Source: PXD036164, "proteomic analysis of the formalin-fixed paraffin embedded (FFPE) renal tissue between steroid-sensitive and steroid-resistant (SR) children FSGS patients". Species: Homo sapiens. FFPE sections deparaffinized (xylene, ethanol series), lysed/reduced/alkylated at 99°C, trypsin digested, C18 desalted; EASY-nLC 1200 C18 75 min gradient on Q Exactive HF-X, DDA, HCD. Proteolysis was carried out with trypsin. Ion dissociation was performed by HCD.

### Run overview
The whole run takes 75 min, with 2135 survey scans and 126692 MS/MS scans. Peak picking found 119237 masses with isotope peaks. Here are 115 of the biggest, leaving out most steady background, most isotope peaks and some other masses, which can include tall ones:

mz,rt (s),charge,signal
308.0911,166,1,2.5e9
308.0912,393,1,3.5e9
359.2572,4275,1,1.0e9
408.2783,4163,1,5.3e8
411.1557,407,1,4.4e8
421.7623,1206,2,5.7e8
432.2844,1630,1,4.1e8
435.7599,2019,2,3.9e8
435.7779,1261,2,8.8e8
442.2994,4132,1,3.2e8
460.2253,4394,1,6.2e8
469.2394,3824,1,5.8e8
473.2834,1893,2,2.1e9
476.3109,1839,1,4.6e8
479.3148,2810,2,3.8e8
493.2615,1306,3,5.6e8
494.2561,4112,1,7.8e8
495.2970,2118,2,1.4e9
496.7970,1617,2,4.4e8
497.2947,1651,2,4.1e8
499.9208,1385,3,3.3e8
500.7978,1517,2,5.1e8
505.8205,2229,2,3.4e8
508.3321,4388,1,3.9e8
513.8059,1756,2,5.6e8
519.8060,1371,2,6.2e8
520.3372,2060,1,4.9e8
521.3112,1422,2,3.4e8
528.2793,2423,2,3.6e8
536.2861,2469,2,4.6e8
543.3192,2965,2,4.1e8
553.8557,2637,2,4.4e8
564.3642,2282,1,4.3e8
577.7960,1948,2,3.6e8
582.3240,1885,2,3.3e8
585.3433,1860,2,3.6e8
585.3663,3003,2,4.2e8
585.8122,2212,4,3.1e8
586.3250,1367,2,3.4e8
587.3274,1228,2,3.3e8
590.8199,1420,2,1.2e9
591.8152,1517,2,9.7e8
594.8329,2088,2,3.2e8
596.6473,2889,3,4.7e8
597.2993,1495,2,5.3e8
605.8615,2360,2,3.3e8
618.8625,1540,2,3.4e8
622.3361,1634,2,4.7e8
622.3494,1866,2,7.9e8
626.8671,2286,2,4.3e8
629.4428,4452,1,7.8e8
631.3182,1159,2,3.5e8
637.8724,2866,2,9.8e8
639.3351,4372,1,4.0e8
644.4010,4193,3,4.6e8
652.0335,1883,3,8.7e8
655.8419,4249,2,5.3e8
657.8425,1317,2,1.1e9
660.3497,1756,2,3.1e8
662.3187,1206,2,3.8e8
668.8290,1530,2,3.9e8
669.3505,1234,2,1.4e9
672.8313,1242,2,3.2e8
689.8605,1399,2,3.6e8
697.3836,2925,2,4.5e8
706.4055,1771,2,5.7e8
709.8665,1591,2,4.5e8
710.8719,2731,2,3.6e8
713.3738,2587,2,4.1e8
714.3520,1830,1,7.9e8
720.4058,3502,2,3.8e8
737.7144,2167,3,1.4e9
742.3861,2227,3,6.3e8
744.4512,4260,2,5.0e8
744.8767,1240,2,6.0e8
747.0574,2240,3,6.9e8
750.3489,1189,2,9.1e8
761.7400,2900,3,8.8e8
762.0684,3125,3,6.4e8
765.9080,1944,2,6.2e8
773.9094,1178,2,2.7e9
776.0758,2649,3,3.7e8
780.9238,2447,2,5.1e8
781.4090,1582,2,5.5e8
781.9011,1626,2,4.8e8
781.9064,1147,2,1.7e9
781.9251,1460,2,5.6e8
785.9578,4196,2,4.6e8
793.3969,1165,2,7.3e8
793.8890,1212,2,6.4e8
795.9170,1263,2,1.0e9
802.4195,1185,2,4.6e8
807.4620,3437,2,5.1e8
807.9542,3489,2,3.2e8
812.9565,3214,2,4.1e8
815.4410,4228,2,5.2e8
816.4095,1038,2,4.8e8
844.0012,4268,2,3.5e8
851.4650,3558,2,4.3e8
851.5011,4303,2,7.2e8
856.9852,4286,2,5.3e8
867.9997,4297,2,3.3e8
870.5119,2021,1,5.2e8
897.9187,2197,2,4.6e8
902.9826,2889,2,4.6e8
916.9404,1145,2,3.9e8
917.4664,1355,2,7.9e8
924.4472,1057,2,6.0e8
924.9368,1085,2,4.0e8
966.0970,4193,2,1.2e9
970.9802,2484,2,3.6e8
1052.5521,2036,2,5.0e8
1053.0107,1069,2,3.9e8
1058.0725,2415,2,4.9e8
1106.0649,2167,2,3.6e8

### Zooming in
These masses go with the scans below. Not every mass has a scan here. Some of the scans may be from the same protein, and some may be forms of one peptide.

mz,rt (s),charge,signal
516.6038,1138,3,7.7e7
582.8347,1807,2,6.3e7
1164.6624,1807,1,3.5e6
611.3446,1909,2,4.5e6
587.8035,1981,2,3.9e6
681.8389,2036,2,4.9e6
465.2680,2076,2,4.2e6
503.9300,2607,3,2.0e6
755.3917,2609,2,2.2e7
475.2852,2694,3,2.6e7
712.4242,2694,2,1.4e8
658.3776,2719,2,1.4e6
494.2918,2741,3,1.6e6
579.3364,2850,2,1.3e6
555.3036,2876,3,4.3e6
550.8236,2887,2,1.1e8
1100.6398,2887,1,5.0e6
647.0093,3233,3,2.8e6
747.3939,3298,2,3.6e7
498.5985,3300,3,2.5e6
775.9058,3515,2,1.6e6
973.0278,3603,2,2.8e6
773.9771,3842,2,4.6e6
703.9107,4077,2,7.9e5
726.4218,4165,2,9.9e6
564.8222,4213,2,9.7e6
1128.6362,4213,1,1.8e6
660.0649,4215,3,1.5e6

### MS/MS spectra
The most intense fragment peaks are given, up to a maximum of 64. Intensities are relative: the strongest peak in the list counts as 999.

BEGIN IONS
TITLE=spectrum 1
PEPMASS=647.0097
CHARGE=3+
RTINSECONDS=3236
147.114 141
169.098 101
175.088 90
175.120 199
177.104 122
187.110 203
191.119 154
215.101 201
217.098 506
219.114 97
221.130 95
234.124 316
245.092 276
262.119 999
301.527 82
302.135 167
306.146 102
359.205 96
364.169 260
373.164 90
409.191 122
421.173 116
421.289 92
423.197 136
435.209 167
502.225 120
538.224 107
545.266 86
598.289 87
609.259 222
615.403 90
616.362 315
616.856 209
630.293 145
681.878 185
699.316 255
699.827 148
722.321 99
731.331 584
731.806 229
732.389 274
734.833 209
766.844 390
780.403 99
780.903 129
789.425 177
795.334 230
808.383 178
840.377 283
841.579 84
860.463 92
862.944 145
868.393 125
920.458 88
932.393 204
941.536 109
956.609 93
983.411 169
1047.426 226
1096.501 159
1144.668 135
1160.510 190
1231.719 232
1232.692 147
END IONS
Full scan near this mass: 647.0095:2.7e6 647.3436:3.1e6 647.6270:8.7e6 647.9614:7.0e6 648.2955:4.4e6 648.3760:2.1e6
Explained peaks: y1 (175.120), a2 (187.110), b2 (215.101), y7^2+ (421.289), y5 (615.403), y11^2+ (616.362), y12^2+ (681.878), y13^2+ (732.389), y14-18^2+ (780.403), y14-17^2+ (780.903), y14^2+ (789.425), b7 (795.334), y15^2+ (862.944), y16^2+ (920.458), b9 (983.411), y10 (1144.668), y11 (1231.719)
Leading candidate: VDFNTMSSTDLLNALK(me)R (probable, 85%) or something unlisted (unlikely, 15%)
From: UDP-glucuronosyltransferase 2B7 (UGT2B7, P16662)

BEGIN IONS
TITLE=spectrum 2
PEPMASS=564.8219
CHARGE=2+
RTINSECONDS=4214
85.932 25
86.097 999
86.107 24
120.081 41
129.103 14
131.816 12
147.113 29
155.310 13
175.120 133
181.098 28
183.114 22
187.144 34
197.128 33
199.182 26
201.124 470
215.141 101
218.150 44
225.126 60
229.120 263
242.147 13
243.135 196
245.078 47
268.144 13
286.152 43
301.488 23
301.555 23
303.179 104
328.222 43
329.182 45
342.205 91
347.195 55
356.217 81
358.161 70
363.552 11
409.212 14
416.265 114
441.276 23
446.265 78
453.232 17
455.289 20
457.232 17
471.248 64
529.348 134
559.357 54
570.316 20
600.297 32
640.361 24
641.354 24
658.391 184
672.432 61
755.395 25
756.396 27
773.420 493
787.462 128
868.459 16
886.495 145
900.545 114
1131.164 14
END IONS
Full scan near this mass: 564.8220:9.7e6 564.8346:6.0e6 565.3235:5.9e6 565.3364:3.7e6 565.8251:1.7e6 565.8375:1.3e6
Explained peaks: immonium L/I (86.097), y1 (175.120), LD-28 internal (201.124), a2 (215.141), b2-18 (225.126), LD internal (229.120), b2 (243.135), DE internal (245.078), y2-17 (286.152), y2 (303.179), a3 (328.222), ILD internal (342.205), b3 (356.217), LDE internal (358.161), y3 (416.265), b4-18 (453.232), b4 (471.248), y4 (529.348), b5 (600.297), y5 (658.391), y6-17 (756.396), y6 (773.420), y7 (886.495)
Leading candidate: (fo)-TILDELIQR (probable, 90%)
From: UDP-glucuronosyltransferase 2B7 (UGT2B7, P16662)

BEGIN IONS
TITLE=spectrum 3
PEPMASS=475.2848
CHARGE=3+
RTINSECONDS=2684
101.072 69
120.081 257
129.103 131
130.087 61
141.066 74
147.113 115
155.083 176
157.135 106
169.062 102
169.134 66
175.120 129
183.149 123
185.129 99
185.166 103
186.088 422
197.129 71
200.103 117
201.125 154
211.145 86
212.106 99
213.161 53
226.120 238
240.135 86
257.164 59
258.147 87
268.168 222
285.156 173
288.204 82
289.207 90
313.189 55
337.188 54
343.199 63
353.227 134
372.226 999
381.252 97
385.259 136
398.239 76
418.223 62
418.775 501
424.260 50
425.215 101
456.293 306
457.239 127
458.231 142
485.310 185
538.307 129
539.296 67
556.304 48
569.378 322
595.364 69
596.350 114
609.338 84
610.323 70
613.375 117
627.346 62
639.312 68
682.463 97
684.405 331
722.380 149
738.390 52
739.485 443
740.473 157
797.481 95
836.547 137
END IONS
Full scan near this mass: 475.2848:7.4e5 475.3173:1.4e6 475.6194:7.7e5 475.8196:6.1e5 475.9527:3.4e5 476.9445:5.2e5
Explained peaks: immonium Q (101.072), y1-18 (129.103), y1-17 (130.087), y1 (147.113), b2-17 (169.062), b2 (186.088), a3 (257.164), y2-17 (258.147), b3 (285.156), LAQ internal (313.189), IASA internal (343.199), y3 (372.226), b4 (398.239), y4 (485.310), b6-18 (538.307), b6 (556.304), y5-17 (596.350), b7-18 (609.338), b7-17 (610.323), y5 (613.375), b7 (627.346), y6 (684.405), y7 (797.481)
Leading candidate: ANVIASALAQIPQK (confident, 99%)
From: UDP-glucuronosyltransferase 2B7 (UGT2B7, P16662)

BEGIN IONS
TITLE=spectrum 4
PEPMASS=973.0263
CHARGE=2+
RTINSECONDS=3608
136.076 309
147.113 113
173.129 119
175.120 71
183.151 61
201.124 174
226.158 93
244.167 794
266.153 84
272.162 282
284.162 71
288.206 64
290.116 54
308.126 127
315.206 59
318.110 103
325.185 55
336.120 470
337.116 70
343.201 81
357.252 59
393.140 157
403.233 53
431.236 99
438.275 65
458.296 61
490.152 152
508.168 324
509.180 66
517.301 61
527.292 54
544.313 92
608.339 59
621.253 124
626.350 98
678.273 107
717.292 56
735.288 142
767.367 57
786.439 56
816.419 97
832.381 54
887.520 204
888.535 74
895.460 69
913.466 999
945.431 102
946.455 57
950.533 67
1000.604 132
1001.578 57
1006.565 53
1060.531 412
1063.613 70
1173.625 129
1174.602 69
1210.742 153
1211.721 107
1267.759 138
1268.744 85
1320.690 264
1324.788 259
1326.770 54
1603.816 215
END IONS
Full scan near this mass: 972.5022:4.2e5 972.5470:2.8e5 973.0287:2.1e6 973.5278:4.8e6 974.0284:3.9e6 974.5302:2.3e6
Explained peaks: immonium Y (136.076), y1 (147.113), VT-28 internal (173.129), VT internal (201.124), y2 (244.167), a3 (308.126), b3-18 (318.110), LGGP internal (325.185), b3 (336.120), y3 (357.252), b4 (393.140), y4 (458.296), b5-18 (490.152), b5 (508.168), b6 (621.253), b7 (678.273), b8-18 (717.292), b8 (735.288), y8 (887.520), b10 (945.431), y9 (1000.604), y11 (1210.742), y12 (1267.759), y13 (1324.788)
Leading candidate: (fo)-GSYGDLGGPIITTQVTIPK (probable, 90%)
From: Heterogeneous nuclear ribonucleoprotein K (HNRNPK, P61978)

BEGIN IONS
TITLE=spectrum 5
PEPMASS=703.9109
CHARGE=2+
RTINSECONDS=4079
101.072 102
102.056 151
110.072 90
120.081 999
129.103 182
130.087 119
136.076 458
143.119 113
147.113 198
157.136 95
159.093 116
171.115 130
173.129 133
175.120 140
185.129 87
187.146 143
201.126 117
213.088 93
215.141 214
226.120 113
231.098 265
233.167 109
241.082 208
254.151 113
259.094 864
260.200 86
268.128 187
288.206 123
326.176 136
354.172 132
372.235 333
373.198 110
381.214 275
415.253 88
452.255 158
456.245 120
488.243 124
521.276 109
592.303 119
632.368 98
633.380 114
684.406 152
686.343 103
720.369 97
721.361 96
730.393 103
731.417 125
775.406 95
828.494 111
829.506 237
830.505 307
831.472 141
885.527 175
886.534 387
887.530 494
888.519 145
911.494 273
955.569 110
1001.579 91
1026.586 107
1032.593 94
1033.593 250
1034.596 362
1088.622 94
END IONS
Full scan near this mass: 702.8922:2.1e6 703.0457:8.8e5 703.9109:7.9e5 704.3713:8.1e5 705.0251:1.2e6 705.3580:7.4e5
Explained peaks: immonium Q (101.072), y1-18 (129.103), y1-17 (130.087), y1 (147.113), b3 (268.128), b4 (381.214), b5 (452.255), b6-18 (521.276), b7-18 (592.303), y6 (684.406), y9 (955.569), y10 (1026.586)
Leading candidate: AN(-nh3)VIASALAQIPQK (unlikely, 35%) or something unlisted (likely, 65%)
From: UDP-glucuronosyltransferase 2B7 (UGT2B7, P16662), if the peptide is right

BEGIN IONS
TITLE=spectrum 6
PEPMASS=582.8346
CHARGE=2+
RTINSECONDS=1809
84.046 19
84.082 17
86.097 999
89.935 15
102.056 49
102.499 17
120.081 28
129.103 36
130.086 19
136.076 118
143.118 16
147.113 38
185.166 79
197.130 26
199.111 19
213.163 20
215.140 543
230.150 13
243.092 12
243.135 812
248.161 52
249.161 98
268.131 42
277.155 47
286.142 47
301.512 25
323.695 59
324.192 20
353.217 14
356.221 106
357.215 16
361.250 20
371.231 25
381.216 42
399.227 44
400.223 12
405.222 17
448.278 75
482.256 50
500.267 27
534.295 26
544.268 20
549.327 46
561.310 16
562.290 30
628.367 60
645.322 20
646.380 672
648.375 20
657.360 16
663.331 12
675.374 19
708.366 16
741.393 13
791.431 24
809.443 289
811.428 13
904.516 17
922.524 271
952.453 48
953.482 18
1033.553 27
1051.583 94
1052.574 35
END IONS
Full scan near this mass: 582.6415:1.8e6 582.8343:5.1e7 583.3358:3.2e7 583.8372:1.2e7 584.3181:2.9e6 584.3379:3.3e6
Explained peaks: immonium E-18 (84.046), immonium K-17 (84.082), immonium L/I (86.097), immonium E (102.056), y1-18 (129.103), y1-17 (130.086), immonium Y (136.076), y1 (147.113), a2 (215.140), y2-18 (230.150), b2 (243.135), y2 (248.161), IY-28 internal (249.161), PTS-18 internal (268.131), IY internal (277.155), PTS internal (286.142), y6^2+ (323.695), b3 (356.221), y3 (361.250), PTSL internal (399.227), y7^2+ (405.222), y4 (448.278), y5 (549.327), y6-18 (628.367), y6 (646.380), y7-18 (791.431), y7 (809.443), y8-18 (904.516), y8 (922.524), y9-18 (1033.553)
Leading candidate: IEIYPTSLTK (confident, 99%)
From: UDP-glucuronosyltransferase 2B7 (UGT2B7, P16662)

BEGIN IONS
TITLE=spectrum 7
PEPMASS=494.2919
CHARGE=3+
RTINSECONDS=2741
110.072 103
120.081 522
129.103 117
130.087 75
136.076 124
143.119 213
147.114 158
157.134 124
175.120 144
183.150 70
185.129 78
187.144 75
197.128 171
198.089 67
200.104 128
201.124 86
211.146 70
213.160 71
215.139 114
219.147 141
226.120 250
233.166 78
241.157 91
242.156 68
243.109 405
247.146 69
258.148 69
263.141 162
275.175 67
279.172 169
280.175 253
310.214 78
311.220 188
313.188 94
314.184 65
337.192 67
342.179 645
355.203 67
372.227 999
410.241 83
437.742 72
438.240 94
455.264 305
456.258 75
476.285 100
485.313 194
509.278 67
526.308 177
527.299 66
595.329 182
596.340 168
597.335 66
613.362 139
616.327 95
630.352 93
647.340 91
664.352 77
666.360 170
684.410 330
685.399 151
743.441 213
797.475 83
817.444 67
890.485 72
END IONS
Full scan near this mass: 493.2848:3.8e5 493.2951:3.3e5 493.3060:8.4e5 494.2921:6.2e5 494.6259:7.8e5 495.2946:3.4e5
Relative to scan 3, the neutral mass is about 57.02 Da heavier. The peaks in common include scan 3's y1, y3, y4, y5, y6 and y7. Shifted by that mass: scan 3's b2 to 243.109, b3 to 342.179, b4 to 455.264.
Explained peaks: y1-18 (129.103), y1-17 (130.087), y1 (147.114), IA-28 internal (157.134), IP-28 internal (183.150), IA internal (185.129), AQ internal (200.104), IP internal (211.146), VI internal (213.160), PQ internal (226.120), b2 (243.109), y2-17 (258.148), y2 (275.175), LAQ internal (313.188), a3 (314.184), b3 (342.179), y3-17 (355.203), y3 (372.227), AQIP internal (410.241), b4-17 (438.240), b4 (455.264), y4 (485.313), b5-17 (509.278), b5 (526.308), b6-18 (595.329), y5-17 (596.340), y5 (613.362), b7-18 (666.360), y6 (684.410), y7 (797.475)
Leading candidate: (cam)-ANVIASALAQIPQK (likely, 75%) or something unlisted (unlikely, 25%)
From: UDP-glucuronosyltransferase 2B7 (UGT2B7, P16662), if the peptide is right

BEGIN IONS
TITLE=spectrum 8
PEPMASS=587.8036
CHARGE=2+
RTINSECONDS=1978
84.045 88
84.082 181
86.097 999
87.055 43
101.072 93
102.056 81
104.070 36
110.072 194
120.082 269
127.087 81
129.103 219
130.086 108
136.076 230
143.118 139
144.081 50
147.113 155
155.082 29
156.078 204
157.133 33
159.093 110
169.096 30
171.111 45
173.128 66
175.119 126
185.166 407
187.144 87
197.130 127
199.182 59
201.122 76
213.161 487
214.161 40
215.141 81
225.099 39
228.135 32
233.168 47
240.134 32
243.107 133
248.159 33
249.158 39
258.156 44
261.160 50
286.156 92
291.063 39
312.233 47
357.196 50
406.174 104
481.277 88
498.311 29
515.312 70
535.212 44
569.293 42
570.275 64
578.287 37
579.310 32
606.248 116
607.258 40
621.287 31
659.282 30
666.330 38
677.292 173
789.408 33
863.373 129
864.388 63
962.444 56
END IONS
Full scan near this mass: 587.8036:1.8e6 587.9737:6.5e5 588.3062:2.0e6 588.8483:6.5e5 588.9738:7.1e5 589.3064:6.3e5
Explained peaks: immonium E-18 (84.045), immonium L/I (86.097), immonium E (102.056), immonium H (110.072), immonium Y (136.076), y1 (156.078), immonium W (159.093), a2 (185.166), b2 (213.161), y2-18 (225.099), y2 (243.107), VW internal (286.156), b3 (312.233), VWA internal (357.196), y3 (406.174), b4 (498.311), y4 (535.212), y5 (606.248), y6-18 (659.282), y6 (677.292), y7 (863.373), y8 (962.444)
Leading candidate: VLVWAAEYSH (confident, 99%)
From: UDP-glucuronosyltransferase 2B7 (UGT2B7, P16662) (or a close relative)

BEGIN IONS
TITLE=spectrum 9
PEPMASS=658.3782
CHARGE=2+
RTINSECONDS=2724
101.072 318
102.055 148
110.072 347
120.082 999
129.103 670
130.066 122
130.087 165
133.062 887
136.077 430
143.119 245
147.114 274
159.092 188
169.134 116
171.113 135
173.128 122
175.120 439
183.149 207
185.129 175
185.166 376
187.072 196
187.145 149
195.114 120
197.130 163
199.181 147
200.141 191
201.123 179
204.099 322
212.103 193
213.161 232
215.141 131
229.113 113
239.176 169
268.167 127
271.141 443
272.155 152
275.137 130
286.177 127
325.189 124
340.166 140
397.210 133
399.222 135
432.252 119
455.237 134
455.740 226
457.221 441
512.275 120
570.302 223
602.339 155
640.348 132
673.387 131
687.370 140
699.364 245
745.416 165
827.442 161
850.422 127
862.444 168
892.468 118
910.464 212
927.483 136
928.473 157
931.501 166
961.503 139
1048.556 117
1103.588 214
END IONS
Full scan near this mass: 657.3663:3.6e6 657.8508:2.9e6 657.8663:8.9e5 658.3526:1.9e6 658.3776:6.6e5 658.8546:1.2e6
Explained peaks: immonium E (102.055), immonium W (159.092), y1 (175.120), a2 (185.166), b2 (213.161), y4 (432.252), y7 (745.416), y8 (931.501), y10 (1103.588)
Leading candidate: IVATWEAISLGR (probable, 90%)
From: Acyl-coenzyme A synthetase ACSM5, mitochondrial (ACSM5, Q6NUN0)

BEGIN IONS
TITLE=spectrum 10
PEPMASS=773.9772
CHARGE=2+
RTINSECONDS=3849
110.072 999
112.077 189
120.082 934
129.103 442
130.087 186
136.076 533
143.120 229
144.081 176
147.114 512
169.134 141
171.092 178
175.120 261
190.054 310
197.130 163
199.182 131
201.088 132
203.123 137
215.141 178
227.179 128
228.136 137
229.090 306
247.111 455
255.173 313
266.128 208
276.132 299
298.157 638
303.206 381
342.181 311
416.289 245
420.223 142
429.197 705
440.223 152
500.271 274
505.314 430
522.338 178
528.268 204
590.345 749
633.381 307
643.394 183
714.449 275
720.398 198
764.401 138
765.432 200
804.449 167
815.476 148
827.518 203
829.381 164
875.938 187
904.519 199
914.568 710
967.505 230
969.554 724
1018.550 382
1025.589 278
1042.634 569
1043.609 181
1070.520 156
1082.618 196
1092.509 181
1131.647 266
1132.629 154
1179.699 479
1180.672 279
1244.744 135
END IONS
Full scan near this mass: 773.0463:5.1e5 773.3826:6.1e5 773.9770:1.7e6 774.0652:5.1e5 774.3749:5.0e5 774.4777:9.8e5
Explained peaks: immonium H (110.072), y1-18 (129.103), y1-17 (130.087), y1 (147.114), a2 (227.179), GGI internal (228.136), b2 (255.173), HQ internal (266.128), y3 (303.206), y4 (416.289), b4 (505.314), y12^2+ (590.345), b5 (633.381), y8 (714.449), b6 (720.398), b7-18 (815.476), b8 (904.519), y10 (914.568), b10 (1018.550), y11-17 (1025.589), y11 (1042.634), b11 (1131.647), y12 (1179.699), b12 (1244.744)
Leading candidate: (fo)-LLIHQSLAGGIIGVK (possible, 60%) or something unlisted (possible, 40%)
From: Heterogeneous nuclear ribonucleoprotein K (HNRNPK, P61978), if the peptide is right

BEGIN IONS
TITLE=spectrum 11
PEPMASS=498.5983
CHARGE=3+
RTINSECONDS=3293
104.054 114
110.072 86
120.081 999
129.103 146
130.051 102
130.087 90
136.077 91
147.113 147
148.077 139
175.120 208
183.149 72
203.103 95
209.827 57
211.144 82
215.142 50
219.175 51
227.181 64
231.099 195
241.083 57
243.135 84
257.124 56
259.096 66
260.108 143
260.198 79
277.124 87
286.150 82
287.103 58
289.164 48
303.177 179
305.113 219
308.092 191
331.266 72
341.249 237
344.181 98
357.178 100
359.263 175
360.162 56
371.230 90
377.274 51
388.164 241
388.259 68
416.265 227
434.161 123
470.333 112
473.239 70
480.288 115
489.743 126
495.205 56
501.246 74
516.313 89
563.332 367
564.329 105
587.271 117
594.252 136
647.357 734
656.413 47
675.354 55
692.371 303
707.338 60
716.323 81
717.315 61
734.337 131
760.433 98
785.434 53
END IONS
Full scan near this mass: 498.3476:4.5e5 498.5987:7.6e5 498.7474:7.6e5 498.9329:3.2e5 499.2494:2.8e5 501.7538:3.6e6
Explained peaks: immonium M (104.054), immonium F (120.081), y1-18 (129.103), y1-17 (130.087), y1 (147.113), a2 (203.103), b2 (231.099), y2 (260.198), b3 (344.181), LEN internal (357.178), y3-17 (371.230), MQQ internal (388.164), y3 (388.259), y4 (516.313), b5 (587.271), y5 (647.357), b6-18 (716.323), b6-17 (717.315), b6 (734.337), y6 (760.433)
Leading candidate: TELENFIMQQIK (confident, 99%)
From: UDP-glucuronosyltransferase 2B7 (UGT2B7, P16662)

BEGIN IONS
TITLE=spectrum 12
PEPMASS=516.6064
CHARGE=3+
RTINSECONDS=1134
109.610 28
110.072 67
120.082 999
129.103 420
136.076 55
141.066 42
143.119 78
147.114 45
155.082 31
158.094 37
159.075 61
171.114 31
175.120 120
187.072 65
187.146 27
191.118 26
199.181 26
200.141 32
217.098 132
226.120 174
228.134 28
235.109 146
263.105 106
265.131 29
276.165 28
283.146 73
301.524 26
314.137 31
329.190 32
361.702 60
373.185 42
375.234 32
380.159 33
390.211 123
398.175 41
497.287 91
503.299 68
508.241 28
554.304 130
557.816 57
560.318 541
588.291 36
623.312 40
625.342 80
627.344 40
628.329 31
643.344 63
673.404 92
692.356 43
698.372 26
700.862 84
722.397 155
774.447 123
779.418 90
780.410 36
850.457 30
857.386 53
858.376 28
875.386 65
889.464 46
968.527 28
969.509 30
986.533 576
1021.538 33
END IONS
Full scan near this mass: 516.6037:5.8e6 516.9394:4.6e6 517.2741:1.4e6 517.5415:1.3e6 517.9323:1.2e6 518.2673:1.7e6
Explained peaks: immonium F (120.082), LG-28 internal (143.119), y1-17 (158.094), LG internal (171.114), y1 (175.120), LN-28 internal (200.141), LN internal (228.134), a2 (235.109), b2 (263.105), y2 (276.165), PDT internal (314.137), y3-17 (373.185), y3 (390.211), y4 (503.299), y10^2+ (557.816), y5 (560.318), y12^2+ (643.344), y6 (673.404), y13-17^2+ (692.356), y13^2+ (700.862), y7 (774.447), b8-18 (857.386), b8-17 (858.376), b8 (875.386), y8 (889.464), y9-18 (968.527), y9-17 (969.509), y9 (986.533)
Leading candidate: FDGNKPDTLGLNTR (probable, 90%)
From: UDP-glucuronosyltransferase 2B7 (UGT2B7, P16662) (or a close relative)

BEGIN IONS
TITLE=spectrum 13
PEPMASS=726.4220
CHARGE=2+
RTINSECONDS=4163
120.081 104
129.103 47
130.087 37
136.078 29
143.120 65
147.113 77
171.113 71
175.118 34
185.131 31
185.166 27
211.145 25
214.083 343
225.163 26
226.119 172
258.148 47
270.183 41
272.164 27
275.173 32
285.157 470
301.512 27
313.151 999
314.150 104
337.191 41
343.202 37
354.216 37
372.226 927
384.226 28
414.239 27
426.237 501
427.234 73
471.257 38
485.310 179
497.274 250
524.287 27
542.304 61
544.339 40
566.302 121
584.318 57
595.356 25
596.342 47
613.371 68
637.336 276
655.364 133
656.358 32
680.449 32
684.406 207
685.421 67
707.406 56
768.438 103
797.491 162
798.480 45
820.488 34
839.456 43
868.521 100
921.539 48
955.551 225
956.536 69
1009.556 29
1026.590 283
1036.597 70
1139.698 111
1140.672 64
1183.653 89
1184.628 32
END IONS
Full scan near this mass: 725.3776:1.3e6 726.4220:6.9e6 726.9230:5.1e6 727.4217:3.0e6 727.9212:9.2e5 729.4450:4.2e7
Against scan 3, this peptide measures about 28.00 Da heavier. The peaks in common include scan 3's y1, y3, y4, y5, y6 and y7. Moved by the same mass: that scan's b2 to 214.083, b3 to 313.151, b4 to 426.237.
Explained peaks: y1-18 (129.103), y1-17 (130.087), y1 (147.113), IA internal (185.131), IP internal (211.145), b2 (214.083), PQ internal (226.119), y2-17 (258.148), IAS internal (272.164), y2 (275.173), a3 (285.157), b3 (313.151), IASA internal (343.202), y3-18 (354.216), y3 (372.226), ALAQ internal (384.226), b4 (426.237), y4 (485.310), b5 (497.274), b6-18 (566.302), y5-17 (596.342), y5 (613.371), b7-18 (637.336), y6 (684.406), b8 (768.438), y7 (797.491), b9 (839.456), y8 (868.521), y9 (955.551), y10-17 (1009.556), y10 (1026.590), y11 (1139.698)
Leading candidate: (fo)-ANVIASALAQIPQK (probable, 90%)
From: UDP-glucuronosyltransferase 2B7 (UGT2B7, P16662)

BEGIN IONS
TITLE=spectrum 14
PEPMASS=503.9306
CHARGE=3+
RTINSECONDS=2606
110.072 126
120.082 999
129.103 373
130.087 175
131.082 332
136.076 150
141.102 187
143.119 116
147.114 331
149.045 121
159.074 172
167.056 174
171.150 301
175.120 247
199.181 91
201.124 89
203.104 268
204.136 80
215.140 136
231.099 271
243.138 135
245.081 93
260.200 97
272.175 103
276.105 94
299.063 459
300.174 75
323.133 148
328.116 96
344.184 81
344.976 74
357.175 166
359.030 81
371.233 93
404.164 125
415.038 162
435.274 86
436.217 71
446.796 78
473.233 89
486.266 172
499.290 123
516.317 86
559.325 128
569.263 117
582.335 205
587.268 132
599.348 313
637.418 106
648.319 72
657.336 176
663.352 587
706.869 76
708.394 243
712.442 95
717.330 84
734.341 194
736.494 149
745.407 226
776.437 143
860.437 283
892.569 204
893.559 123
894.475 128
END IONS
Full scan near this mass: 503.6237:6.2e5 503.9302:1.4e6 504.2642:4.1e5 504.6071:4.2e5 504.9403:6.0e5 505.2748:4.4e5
Compared with scan 11, this peptide measures about 16.00 Da heavier. Recurring here: scan 11's b2, b3, b5, b6, y1, y2 and y4. Moved by the same mass: scan 11's y5 to 663.352, y6 to 776.437.
Explained peaks: immonium F (120.082), y1-18 (129.103), y1-17 (130.087), y1 (147.114), a2 (203.104), b2 (231.099), y2 (260.200), b3 (344.184), y3-17 (371.233), M(ox)QQ internal (404.164), b4 (473.233), y4-17 (499.290), y4 (516.317), b5-18 (569.263), b5 (587.268), y5 (663.352), y6-64 (712.442), b6 (734.341), y6 (776.437)
Leading candidate: TELENFIM(ox)QQIK (confident, 99%)
From: UDP-glucuronosyltransferase 2B7 (UGT2B7, P16662)

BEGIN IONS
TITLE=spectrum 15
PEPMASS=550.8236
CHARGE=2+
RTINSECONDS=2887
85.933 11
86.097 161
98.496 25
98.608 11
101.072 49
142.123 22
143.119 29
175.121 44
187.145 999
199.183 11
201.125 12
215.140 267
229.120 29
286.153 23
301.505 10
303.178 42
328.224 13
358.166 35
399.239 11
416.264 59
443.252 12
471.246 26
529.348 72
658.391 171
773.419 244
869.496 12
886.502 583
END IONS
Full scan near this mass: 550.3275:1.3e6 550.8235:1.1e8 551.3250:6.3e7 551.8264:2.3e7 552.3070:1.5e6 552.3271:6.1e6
Relative to scan 2, this peptide measures about 28.00 Da lighter. The peaks in common include that scan's y1, y2, y3, y4, y5, y6 and y7. Moved by the same mass: that scan's b2 to 215.140, b3 to 328.224, b4 to 443.252.
Explained peaks: immonium L/I (86.097), immonium Q (101.072), y1 (175.121), a2 (187.145), LD-28 internal (201.125), b2 (215.140), LD internal (229.120), y2-17 (286.153), y2 (303.178), b3 (328.224), y3-17 (399.239), y3 (416.264), b4 (443.252), ILDE internal (471.246), y4 (529.348), y5 (658.391), y6 (773.419), y7 (886.502)
Leading candidate: TILDELIQR (confident, 99%)
From: UDP-glucuronosyltransferase 2B7 (UGT2B7, P16662)

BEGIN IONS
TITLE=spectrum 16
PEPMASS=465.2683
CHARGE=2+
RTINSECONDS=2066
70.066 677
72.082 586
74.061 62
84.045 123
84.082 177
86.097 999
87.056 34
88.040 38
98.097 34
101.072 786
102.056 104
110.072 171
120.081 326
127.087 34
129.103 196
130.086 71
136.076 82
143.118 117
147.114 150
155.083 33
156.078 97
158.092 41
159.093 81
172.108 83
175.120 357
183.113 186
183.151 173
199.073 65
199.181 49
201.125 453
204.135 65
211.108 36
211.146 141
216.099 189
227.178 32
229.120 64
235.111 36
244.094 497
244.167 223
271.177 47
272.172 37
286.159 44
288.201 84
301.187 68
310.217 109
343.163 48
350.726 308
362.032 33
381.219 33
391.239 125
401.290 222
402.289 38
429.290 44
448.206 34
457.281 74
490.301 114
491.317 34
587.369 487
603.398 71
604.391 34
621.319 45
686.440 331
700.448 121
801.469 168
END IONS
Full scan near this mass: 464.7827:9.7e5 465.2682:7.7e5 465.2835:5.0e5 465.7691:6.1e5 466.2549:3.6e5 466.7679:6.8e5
Explained peaks: immonium V (72.082), immonium L/I (86.097), immonium D (88.040), a1 (101.072), y1-17 (158.092), immonium W (159.093), y1 (175.120), LI-28 internal (199.181), a2 (216.099), LI internal (227.178), b2 (244.094), y2-17 (271.177), VW internal (286.159), y2 (288.201), b3 (343.163), y3 (401.290), y4 (587.369), y5 (686.440), y6 (801.469)
Leading candidate: (cam)-ADVWLIR (probable, 85%) or something unlisted (unlikely, 15%)
From: UDP-glucuronosyltransferase 2B7 (UGT2B7, P16662)

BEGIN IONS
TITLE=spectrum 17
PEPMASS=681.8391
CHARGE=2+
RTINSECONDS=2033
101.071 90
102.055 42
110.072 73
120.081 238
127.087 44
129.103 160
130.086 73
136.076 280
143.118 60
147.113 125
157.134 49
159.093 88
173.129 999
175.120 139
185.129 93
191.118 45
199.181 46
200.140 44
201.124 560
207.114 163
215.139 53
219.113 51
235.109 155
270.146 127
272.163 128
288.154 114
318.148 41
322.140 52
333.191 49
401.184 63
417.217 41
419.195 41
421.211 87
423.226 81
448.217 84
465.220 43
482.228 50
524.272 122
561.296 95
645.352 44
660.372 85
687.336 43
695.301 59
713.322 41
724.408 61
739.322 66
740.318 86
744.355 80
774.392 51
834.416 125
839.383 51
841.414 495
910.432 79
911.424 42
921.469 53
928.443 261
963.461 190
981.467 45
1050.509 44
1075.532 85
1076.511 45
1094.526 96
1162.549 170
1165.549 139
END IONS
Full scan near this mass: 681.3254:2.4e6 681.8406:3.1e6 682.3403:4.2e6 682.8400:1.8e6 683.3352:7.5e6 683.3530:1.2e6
Explained peaks: immonium E (102.055), immonium F (120.081), y1-18 (129.103), y1-17 (130.086), immonium Y (136.076), y1 (147.113), a2 (173.129), b2 (201.124), SF-28 internal (207.114), SF internal (235.109), b3-18 (270.146), b3 (288.154), PGY internal (318.148), SFS internal (322.140), b4-18 (417.217), SFSP internal (419.195), y7^2+ (421.211), y3 (423.226), y4 (524.272), y5 (687.336), PGYTFE internal (695.301), y6 (744.355), b8 (839.383), y7 (841.414), y8-18 (910.432), y8-17 (911.424), y8 (928.443), y10 (1162.549)
Leading candidate: SLSFSPGYTFEK (confident, 99%)
From: UDP-glucuronosyltransferase 2B7 (UGT2B7, P16662)

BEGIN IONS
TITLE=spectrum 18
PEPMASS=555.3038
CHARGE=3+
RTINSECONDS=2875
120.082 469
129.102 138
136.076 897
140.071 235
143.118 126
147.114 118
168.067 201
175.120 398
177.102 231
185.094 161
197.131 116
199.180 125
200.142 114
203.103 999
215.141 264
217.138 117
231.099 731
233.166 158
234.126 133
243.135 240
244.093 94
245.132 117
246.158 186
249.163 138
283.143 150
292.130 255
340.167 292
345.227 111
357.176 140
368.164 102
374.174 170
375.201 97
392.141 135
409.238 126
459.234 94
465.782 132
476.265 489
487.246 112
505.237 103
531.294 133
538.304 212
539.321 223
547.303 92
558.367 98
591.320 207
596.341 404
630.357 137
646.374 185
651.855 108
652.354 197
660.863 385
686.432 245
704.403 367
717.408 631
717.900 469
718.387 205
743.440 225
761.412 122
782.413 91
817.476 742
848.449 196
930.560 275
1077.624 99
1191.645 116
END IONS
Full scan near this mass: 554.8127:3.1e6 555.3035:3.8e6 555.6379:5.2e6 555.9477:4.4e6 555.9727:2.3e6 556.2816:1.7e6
Against scan 11, the neutral mass is about 170.12 Da heavier. Recurring here: scan 11's b2. Shifted by that mass: that scan's y3 to 558.367 (y4 here), y4 to 686.432 (y5 here), y5 to 817.476 (y6 here), y6 to 930.560 (y7 here).
Explained peaks: immonium F (120.082), y1 (175.120), a2 (203.103), EL-28 internal (215.141), IM-28 internal (217.138), b2 (231.099), EL internal (243.135), EN internal (244.093), IM internal (245.132), LEN internal (357.176), NFI internal (375.201), y6^2+ (409.238), y7^2+ (465.782), y8^2+ (539.321), y4 (558.367), y9^2+ (596.341), y10-18^2+ (651.855), y10-17^2+ (652.354), y10^2+ (660.863), y5 (686.432), y11^2+ (717.408), y6 (817.476), y7 (930.560), y8 (1077.624)
Leading candidate: TELENFIMQQIK(me)R (probable, 85%) or something unlisted (unlikely, 15%)
From: UDP-glucuronosyltransferase 2B7 (UGT2B7, P16662)

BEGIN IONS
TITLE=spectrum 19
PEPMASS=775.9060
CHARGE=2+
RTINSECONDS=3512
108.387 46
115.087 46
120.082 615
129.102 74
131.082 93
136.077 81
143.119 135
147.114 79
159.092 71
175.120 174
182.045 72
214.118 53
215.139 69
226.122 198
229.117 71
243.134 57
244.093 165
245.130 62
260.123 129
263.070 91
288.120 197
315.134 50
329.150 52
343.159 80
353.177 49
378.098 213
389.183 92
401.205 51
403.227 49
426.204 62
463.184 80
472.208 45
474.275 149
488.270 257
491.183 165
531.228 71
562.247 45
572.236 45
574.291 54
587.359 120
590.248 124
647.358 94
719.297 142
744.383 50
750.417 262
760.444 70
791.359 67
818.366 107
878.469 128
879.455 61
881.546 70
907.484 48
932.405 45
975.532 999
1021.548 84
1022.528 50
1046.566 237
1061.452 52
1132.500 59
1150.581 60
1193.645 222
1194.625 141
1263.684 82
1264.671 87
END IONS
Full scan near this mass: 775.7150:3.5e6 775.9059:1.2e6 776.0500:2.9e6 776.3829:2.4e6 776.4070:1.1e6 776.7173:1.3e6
Against scan 11, the neutral mass is about 57.02 Da heavier. Recurring here: that scan's y1, y5 and y6. Moved by the same mass: scan 11's b2 to 288.120, b3 to 401.205, b6 to 791.359.
Explained peaks: immonium F (120.082), y1-18 (129.102), a1 (131.082), y1 (147.114), a2 (260.123), b2 (288.120), b3 (401.205), y5 (647.358), y6 (760.444), b6 (791.359), y8 (1021.548), y10 (1263.684)
Leading candidate: (cam)-TELENFIMQQIK (possible, 55%) or TE(cam)LENFIMQQIK (unlikely, 15%) or something unlisted (unlikely, 30%)
Too few site-determining ions to place the modification firmly.
From: UDP-glucuronosyltransferase 2B7 (UGT2B7, P16662), if the peptide is right

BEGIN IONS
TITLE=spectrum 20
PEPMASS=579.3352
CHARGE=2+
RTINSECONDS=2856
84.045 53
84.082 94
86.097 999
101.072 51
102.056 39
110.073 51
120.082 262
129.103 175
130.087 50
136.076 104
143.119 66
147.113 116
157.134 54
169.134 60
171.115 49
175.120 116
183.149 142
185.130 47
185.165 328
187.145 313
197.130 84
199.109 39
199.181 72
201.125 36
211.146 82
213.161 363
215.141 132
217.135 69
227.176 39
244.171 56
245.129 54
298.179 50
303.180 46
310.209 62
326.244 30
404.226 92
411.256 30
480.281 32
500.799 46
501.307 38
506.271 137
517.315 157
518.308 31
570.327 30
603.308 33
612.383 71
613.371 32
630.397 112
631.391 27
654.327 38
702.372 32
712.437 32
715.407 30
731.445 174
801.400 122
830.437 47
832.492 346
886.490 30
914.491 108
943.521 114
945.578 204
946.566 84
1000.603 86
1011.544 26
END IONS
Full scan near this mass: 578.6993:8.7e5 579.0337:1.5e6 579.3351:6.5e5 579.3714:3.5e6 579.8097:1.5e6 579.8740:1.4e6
Compared with scan 15, this peptide measures about 57.02 Da heavier. Recurring here: scan 15's b2, y1 and y2. Shifted by that mass: scan 15's y5 to 715.407, y6 to 830.437, y7 to 943.521.
Explained peaks: immonium Q-17 (84.045), immonium L/I (86.097), immonium Q (101.072), y1 (175.120), a2 (187.145), b2-18 (197.130), b2 (215.141), y2 (303.180), b3-18 (310.209), p-18^2+ (570.327), y5 (715.407), y6 (830.437), y7 (943.521)
Leading candidate: TILDE(cam)LIQR (likely, 65%) or TILD(cam)ELIQR (unlikely, 5%) or something unlisted (unlikely, 30%)
Too few site-determining ions to place the modification firmly.
From: UDP-glucuronosyltransferase 2B7 (UGT2B7, P16662), if the peptide is right

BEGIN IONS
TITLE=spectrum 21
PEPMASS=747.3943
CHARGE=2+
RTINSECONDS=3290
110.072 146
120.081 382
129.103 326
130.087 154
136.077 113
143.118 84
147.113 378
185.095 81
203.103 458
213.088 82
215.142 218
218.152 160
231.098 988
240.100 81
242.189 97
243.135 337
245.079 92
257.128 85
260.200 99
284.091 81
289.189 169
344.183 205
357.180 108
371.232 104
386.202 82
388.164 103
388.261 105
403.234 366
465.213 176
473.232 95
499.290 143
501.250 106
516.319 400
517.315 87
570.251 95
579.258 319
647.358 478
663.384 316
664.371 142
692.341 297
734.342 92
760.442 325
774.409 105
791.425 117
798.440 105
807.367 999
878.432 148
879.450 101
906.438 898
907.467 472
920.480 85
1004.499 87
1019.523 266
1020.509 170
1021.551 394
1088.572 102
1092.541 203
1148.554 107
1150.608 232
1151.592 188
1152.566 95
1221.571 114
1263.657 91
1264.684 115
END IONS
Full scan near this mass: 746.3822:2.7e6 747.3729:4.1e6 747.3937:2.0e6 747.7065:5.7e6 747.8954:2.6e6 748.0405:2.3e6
The same neutral mass as scan 11, at another charge and at about the same time. The peaks in common include scan 11's b3, b6, y1, y2, y3, y4, y5 and y6.
Explained peaks: immonium F (120.081), y1-18 (129.103), y1-17 (130.087), y1 (147.113), a2 (203.103), b2-18 (213.088), b2 (231.098), y2-18 (242.189), y2 (260.200), b3 (344.183), LEN internal (357.180), y3-17 (371.232), MQQ internal (388.164), y3 (388.261), b4 (473.232), y4-17 (499.290), IMQQ internal (501.250), y4 (516.319), b5-17 (570.251), y5 (647.358), b6 (734.342), y6 (760.442), y8 (1021.551), y9 (1150.608), y10 (1263.657)
Leading candidate: TELENFIMQQIK (confident, 99%)
From: UDP-glucuronosyltransferase 2B7 (UGT2B7, P16662)

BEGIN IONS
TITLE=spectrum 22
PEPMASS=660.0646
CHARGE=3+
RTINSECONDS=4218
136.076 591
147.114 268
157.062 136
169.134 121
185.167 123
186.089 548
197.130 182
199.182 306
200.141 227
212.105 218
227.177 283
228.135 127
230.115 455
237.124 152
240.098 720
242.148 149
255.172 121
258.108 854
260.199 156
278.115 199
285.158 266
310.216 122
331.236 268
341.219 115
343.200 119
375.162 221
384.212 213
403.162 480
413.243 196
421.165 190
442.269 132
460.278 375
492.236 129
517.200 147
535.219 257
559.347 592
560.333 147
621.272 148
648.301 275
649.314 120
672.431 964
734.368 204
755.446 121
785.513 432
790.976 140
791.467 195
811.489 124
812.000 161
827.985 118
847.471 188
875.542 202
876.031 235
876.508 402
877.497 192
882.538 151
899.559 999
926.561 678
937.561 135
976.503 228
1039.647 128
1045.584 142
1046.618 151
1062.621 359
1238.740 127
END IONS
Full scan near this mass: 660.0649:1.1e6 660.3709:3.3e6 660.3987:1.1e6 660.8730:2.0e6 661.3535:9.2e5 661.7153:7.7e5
Relative to scan 3, the neutral mass is about 554.34 Da heavier. Recurring here: scan 3's b2 and b3. Shifted by that mass: scan 3's y3 to 926.561 (y7 here), y4 to 1039.647 (y8 here), y6 to 1238.740 (y10 here).
Explained peaks: b2 (186.089), b3 (285.158), y13^2+ (755.446), y14^2+ (790.976), y7 (926.561), y8 (1039.647), y10 (1238.740)
Leading candidate: ANVIASALAQIPQKVLWR (probable, 90%)
From: UDP-glucuronosyltransferase 2B7 (UGT2B7, P16662)

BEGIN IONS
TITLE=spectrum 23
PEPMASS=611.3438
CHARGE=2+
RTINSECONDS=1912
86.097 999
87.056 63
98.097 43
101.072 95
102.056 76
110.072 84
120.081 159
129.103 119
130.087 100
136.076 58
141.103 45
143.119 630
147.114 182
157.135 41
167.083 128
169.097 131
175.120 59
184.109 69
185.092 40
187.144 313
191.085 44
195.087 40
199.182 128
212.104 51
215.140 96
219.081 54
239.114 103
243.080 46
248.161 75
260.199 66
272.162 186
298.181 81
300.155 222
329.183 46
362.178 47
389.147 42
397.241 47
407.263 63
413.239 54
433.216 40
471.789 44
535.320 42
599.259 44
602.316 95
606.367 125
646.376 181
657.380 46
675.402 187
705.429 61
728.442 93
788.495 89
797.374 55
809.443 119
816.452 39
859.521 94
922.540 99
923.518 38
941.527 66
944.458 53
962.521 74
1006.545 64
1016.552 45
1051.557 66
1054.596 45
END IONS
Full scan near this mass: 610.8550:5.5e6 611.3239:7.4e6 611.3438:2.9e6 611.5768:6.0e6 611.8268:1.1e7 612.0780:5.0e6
Compared with scan 6, the neutral mass is about 57.02 Da heavier. The peaks in common include scan 6's y1, y2, y6, y7 and y8. Moved by the same mass: scan 6's b2 to 300.155, b3 to 413.239.
Explained peaks: immonium L/I (86.097), immonium E (102.056), y1-18 (129.103), y1-17 (130.087), immonium Y (136.076), a1 (143.119), y1 (147.114), LT-28 internal (187.144), LT internal (215.140), y2 (248.161), a2 (272.162), b2 (300.155), b3 (413.239), y6 (646.376), y7 (809.443), y8 (922.540), y9 (1051.557)
Leading candidate: (cam)-IEIYPTSLTK (probable, 85%) or something unlisted (unlikely, 15%)
From: UDP-glucuronosyltransferase 2B7 (UGT2B7, P16662)

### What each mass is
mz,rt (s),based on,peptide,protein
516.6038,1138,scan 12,FDGNKPDTLGLNTR,UGT2B7 (or a close relative)
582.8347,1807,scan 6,IEIYPTSLTK,UGT2B7
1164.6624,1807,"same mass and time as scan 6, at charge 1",IEIYPTSLTK,UGT2B7
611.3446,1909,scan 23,(cam)-IEIYPTSLTK,UGT2B7
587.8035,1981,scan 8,VLVWAAEYSH,UGT2B7 (or a close relative)
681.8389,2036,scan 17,SLSFSPGYTFEK,UGT2B7
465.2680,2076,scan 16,(cam)-ADVWLIR,UGT2B7
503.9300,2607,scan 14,TELENFIM(ox)QQIK,UGT2B7
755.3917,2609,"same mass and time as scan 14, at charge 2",TELENFIM(ox)QQIK,UGT2B7
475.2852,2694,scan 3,ANVIASALAQIPQK,UGT2B7
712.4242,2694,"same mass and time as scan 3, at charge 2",ANVIASALAQIPQK,UGT2B7
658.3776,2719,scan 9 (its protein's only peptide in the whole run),IVATWEAISLGR,ACSM5 (rests on one peptide)
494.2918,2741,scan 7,(cam)-ANVIASALAQIPQK (uncertain),"UGT2B7, if the peptide is right"
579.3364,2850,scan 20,TILDE(cam)LIQR (uncertain),"UGT2B7, if the peptide is right"
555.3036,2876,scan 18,TELENFIMQQIK(me)R,UGT2B7
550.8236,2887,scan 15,TILDELIQR,UGT2B7
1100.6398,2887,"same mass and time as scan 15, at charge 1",TILDELIQR,UGT2B7
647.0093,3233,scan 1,VDFNTMSSTDLLNALK(me)R,UGT2B7
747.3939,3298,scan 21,TELENFIMQQIK,UGT2B7
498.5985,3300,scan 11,TELENFIMQQIK,UGT2B7
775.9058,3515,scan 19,(cam)-TELENFIMQQIK (uncertain),"UGT2B7, if the peptide is right"
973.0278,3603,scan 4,(fo)-GSYGDLGGPIITTQVTIPK,HNRNPK
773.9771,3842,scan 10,(fo)-LLIHQSLAGGIIGVK (uncertain),"HNRNPK, if the peptide is right"
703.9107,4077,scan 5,AN(-nh3)VIASALAQIPQK (only a guess),"UGT2B7, if the peptide is right"
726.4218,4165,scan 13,(fo)-ANVIASALAQIPQK,UGT2B7
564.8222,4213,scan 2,(fo)-TILDELIQR,UGT2B7
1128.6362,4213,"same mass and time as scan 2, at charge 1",(fo)-TILDELIQR,UGT2B7
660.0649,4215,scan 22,ANVIASALAQIPQKVLWR,UGT2B7

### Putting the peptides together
- Scans 1, 2, 3, 6, 8, 11, 12, 13, 14, 15, 16, 17, 18, 21, 22 and 23: 11 peptides of UDP-glucuronosyltransferase 2B7 (UGT2B7, P16662). These scans cover residues 26-35, 41-49, 74-96, 171-182, 253-259, 321-352 and 415-431 of its 529 residues. 2 of the peptides could also come from a close relative. Scans 5, 7, 19 and 20 may belong here too.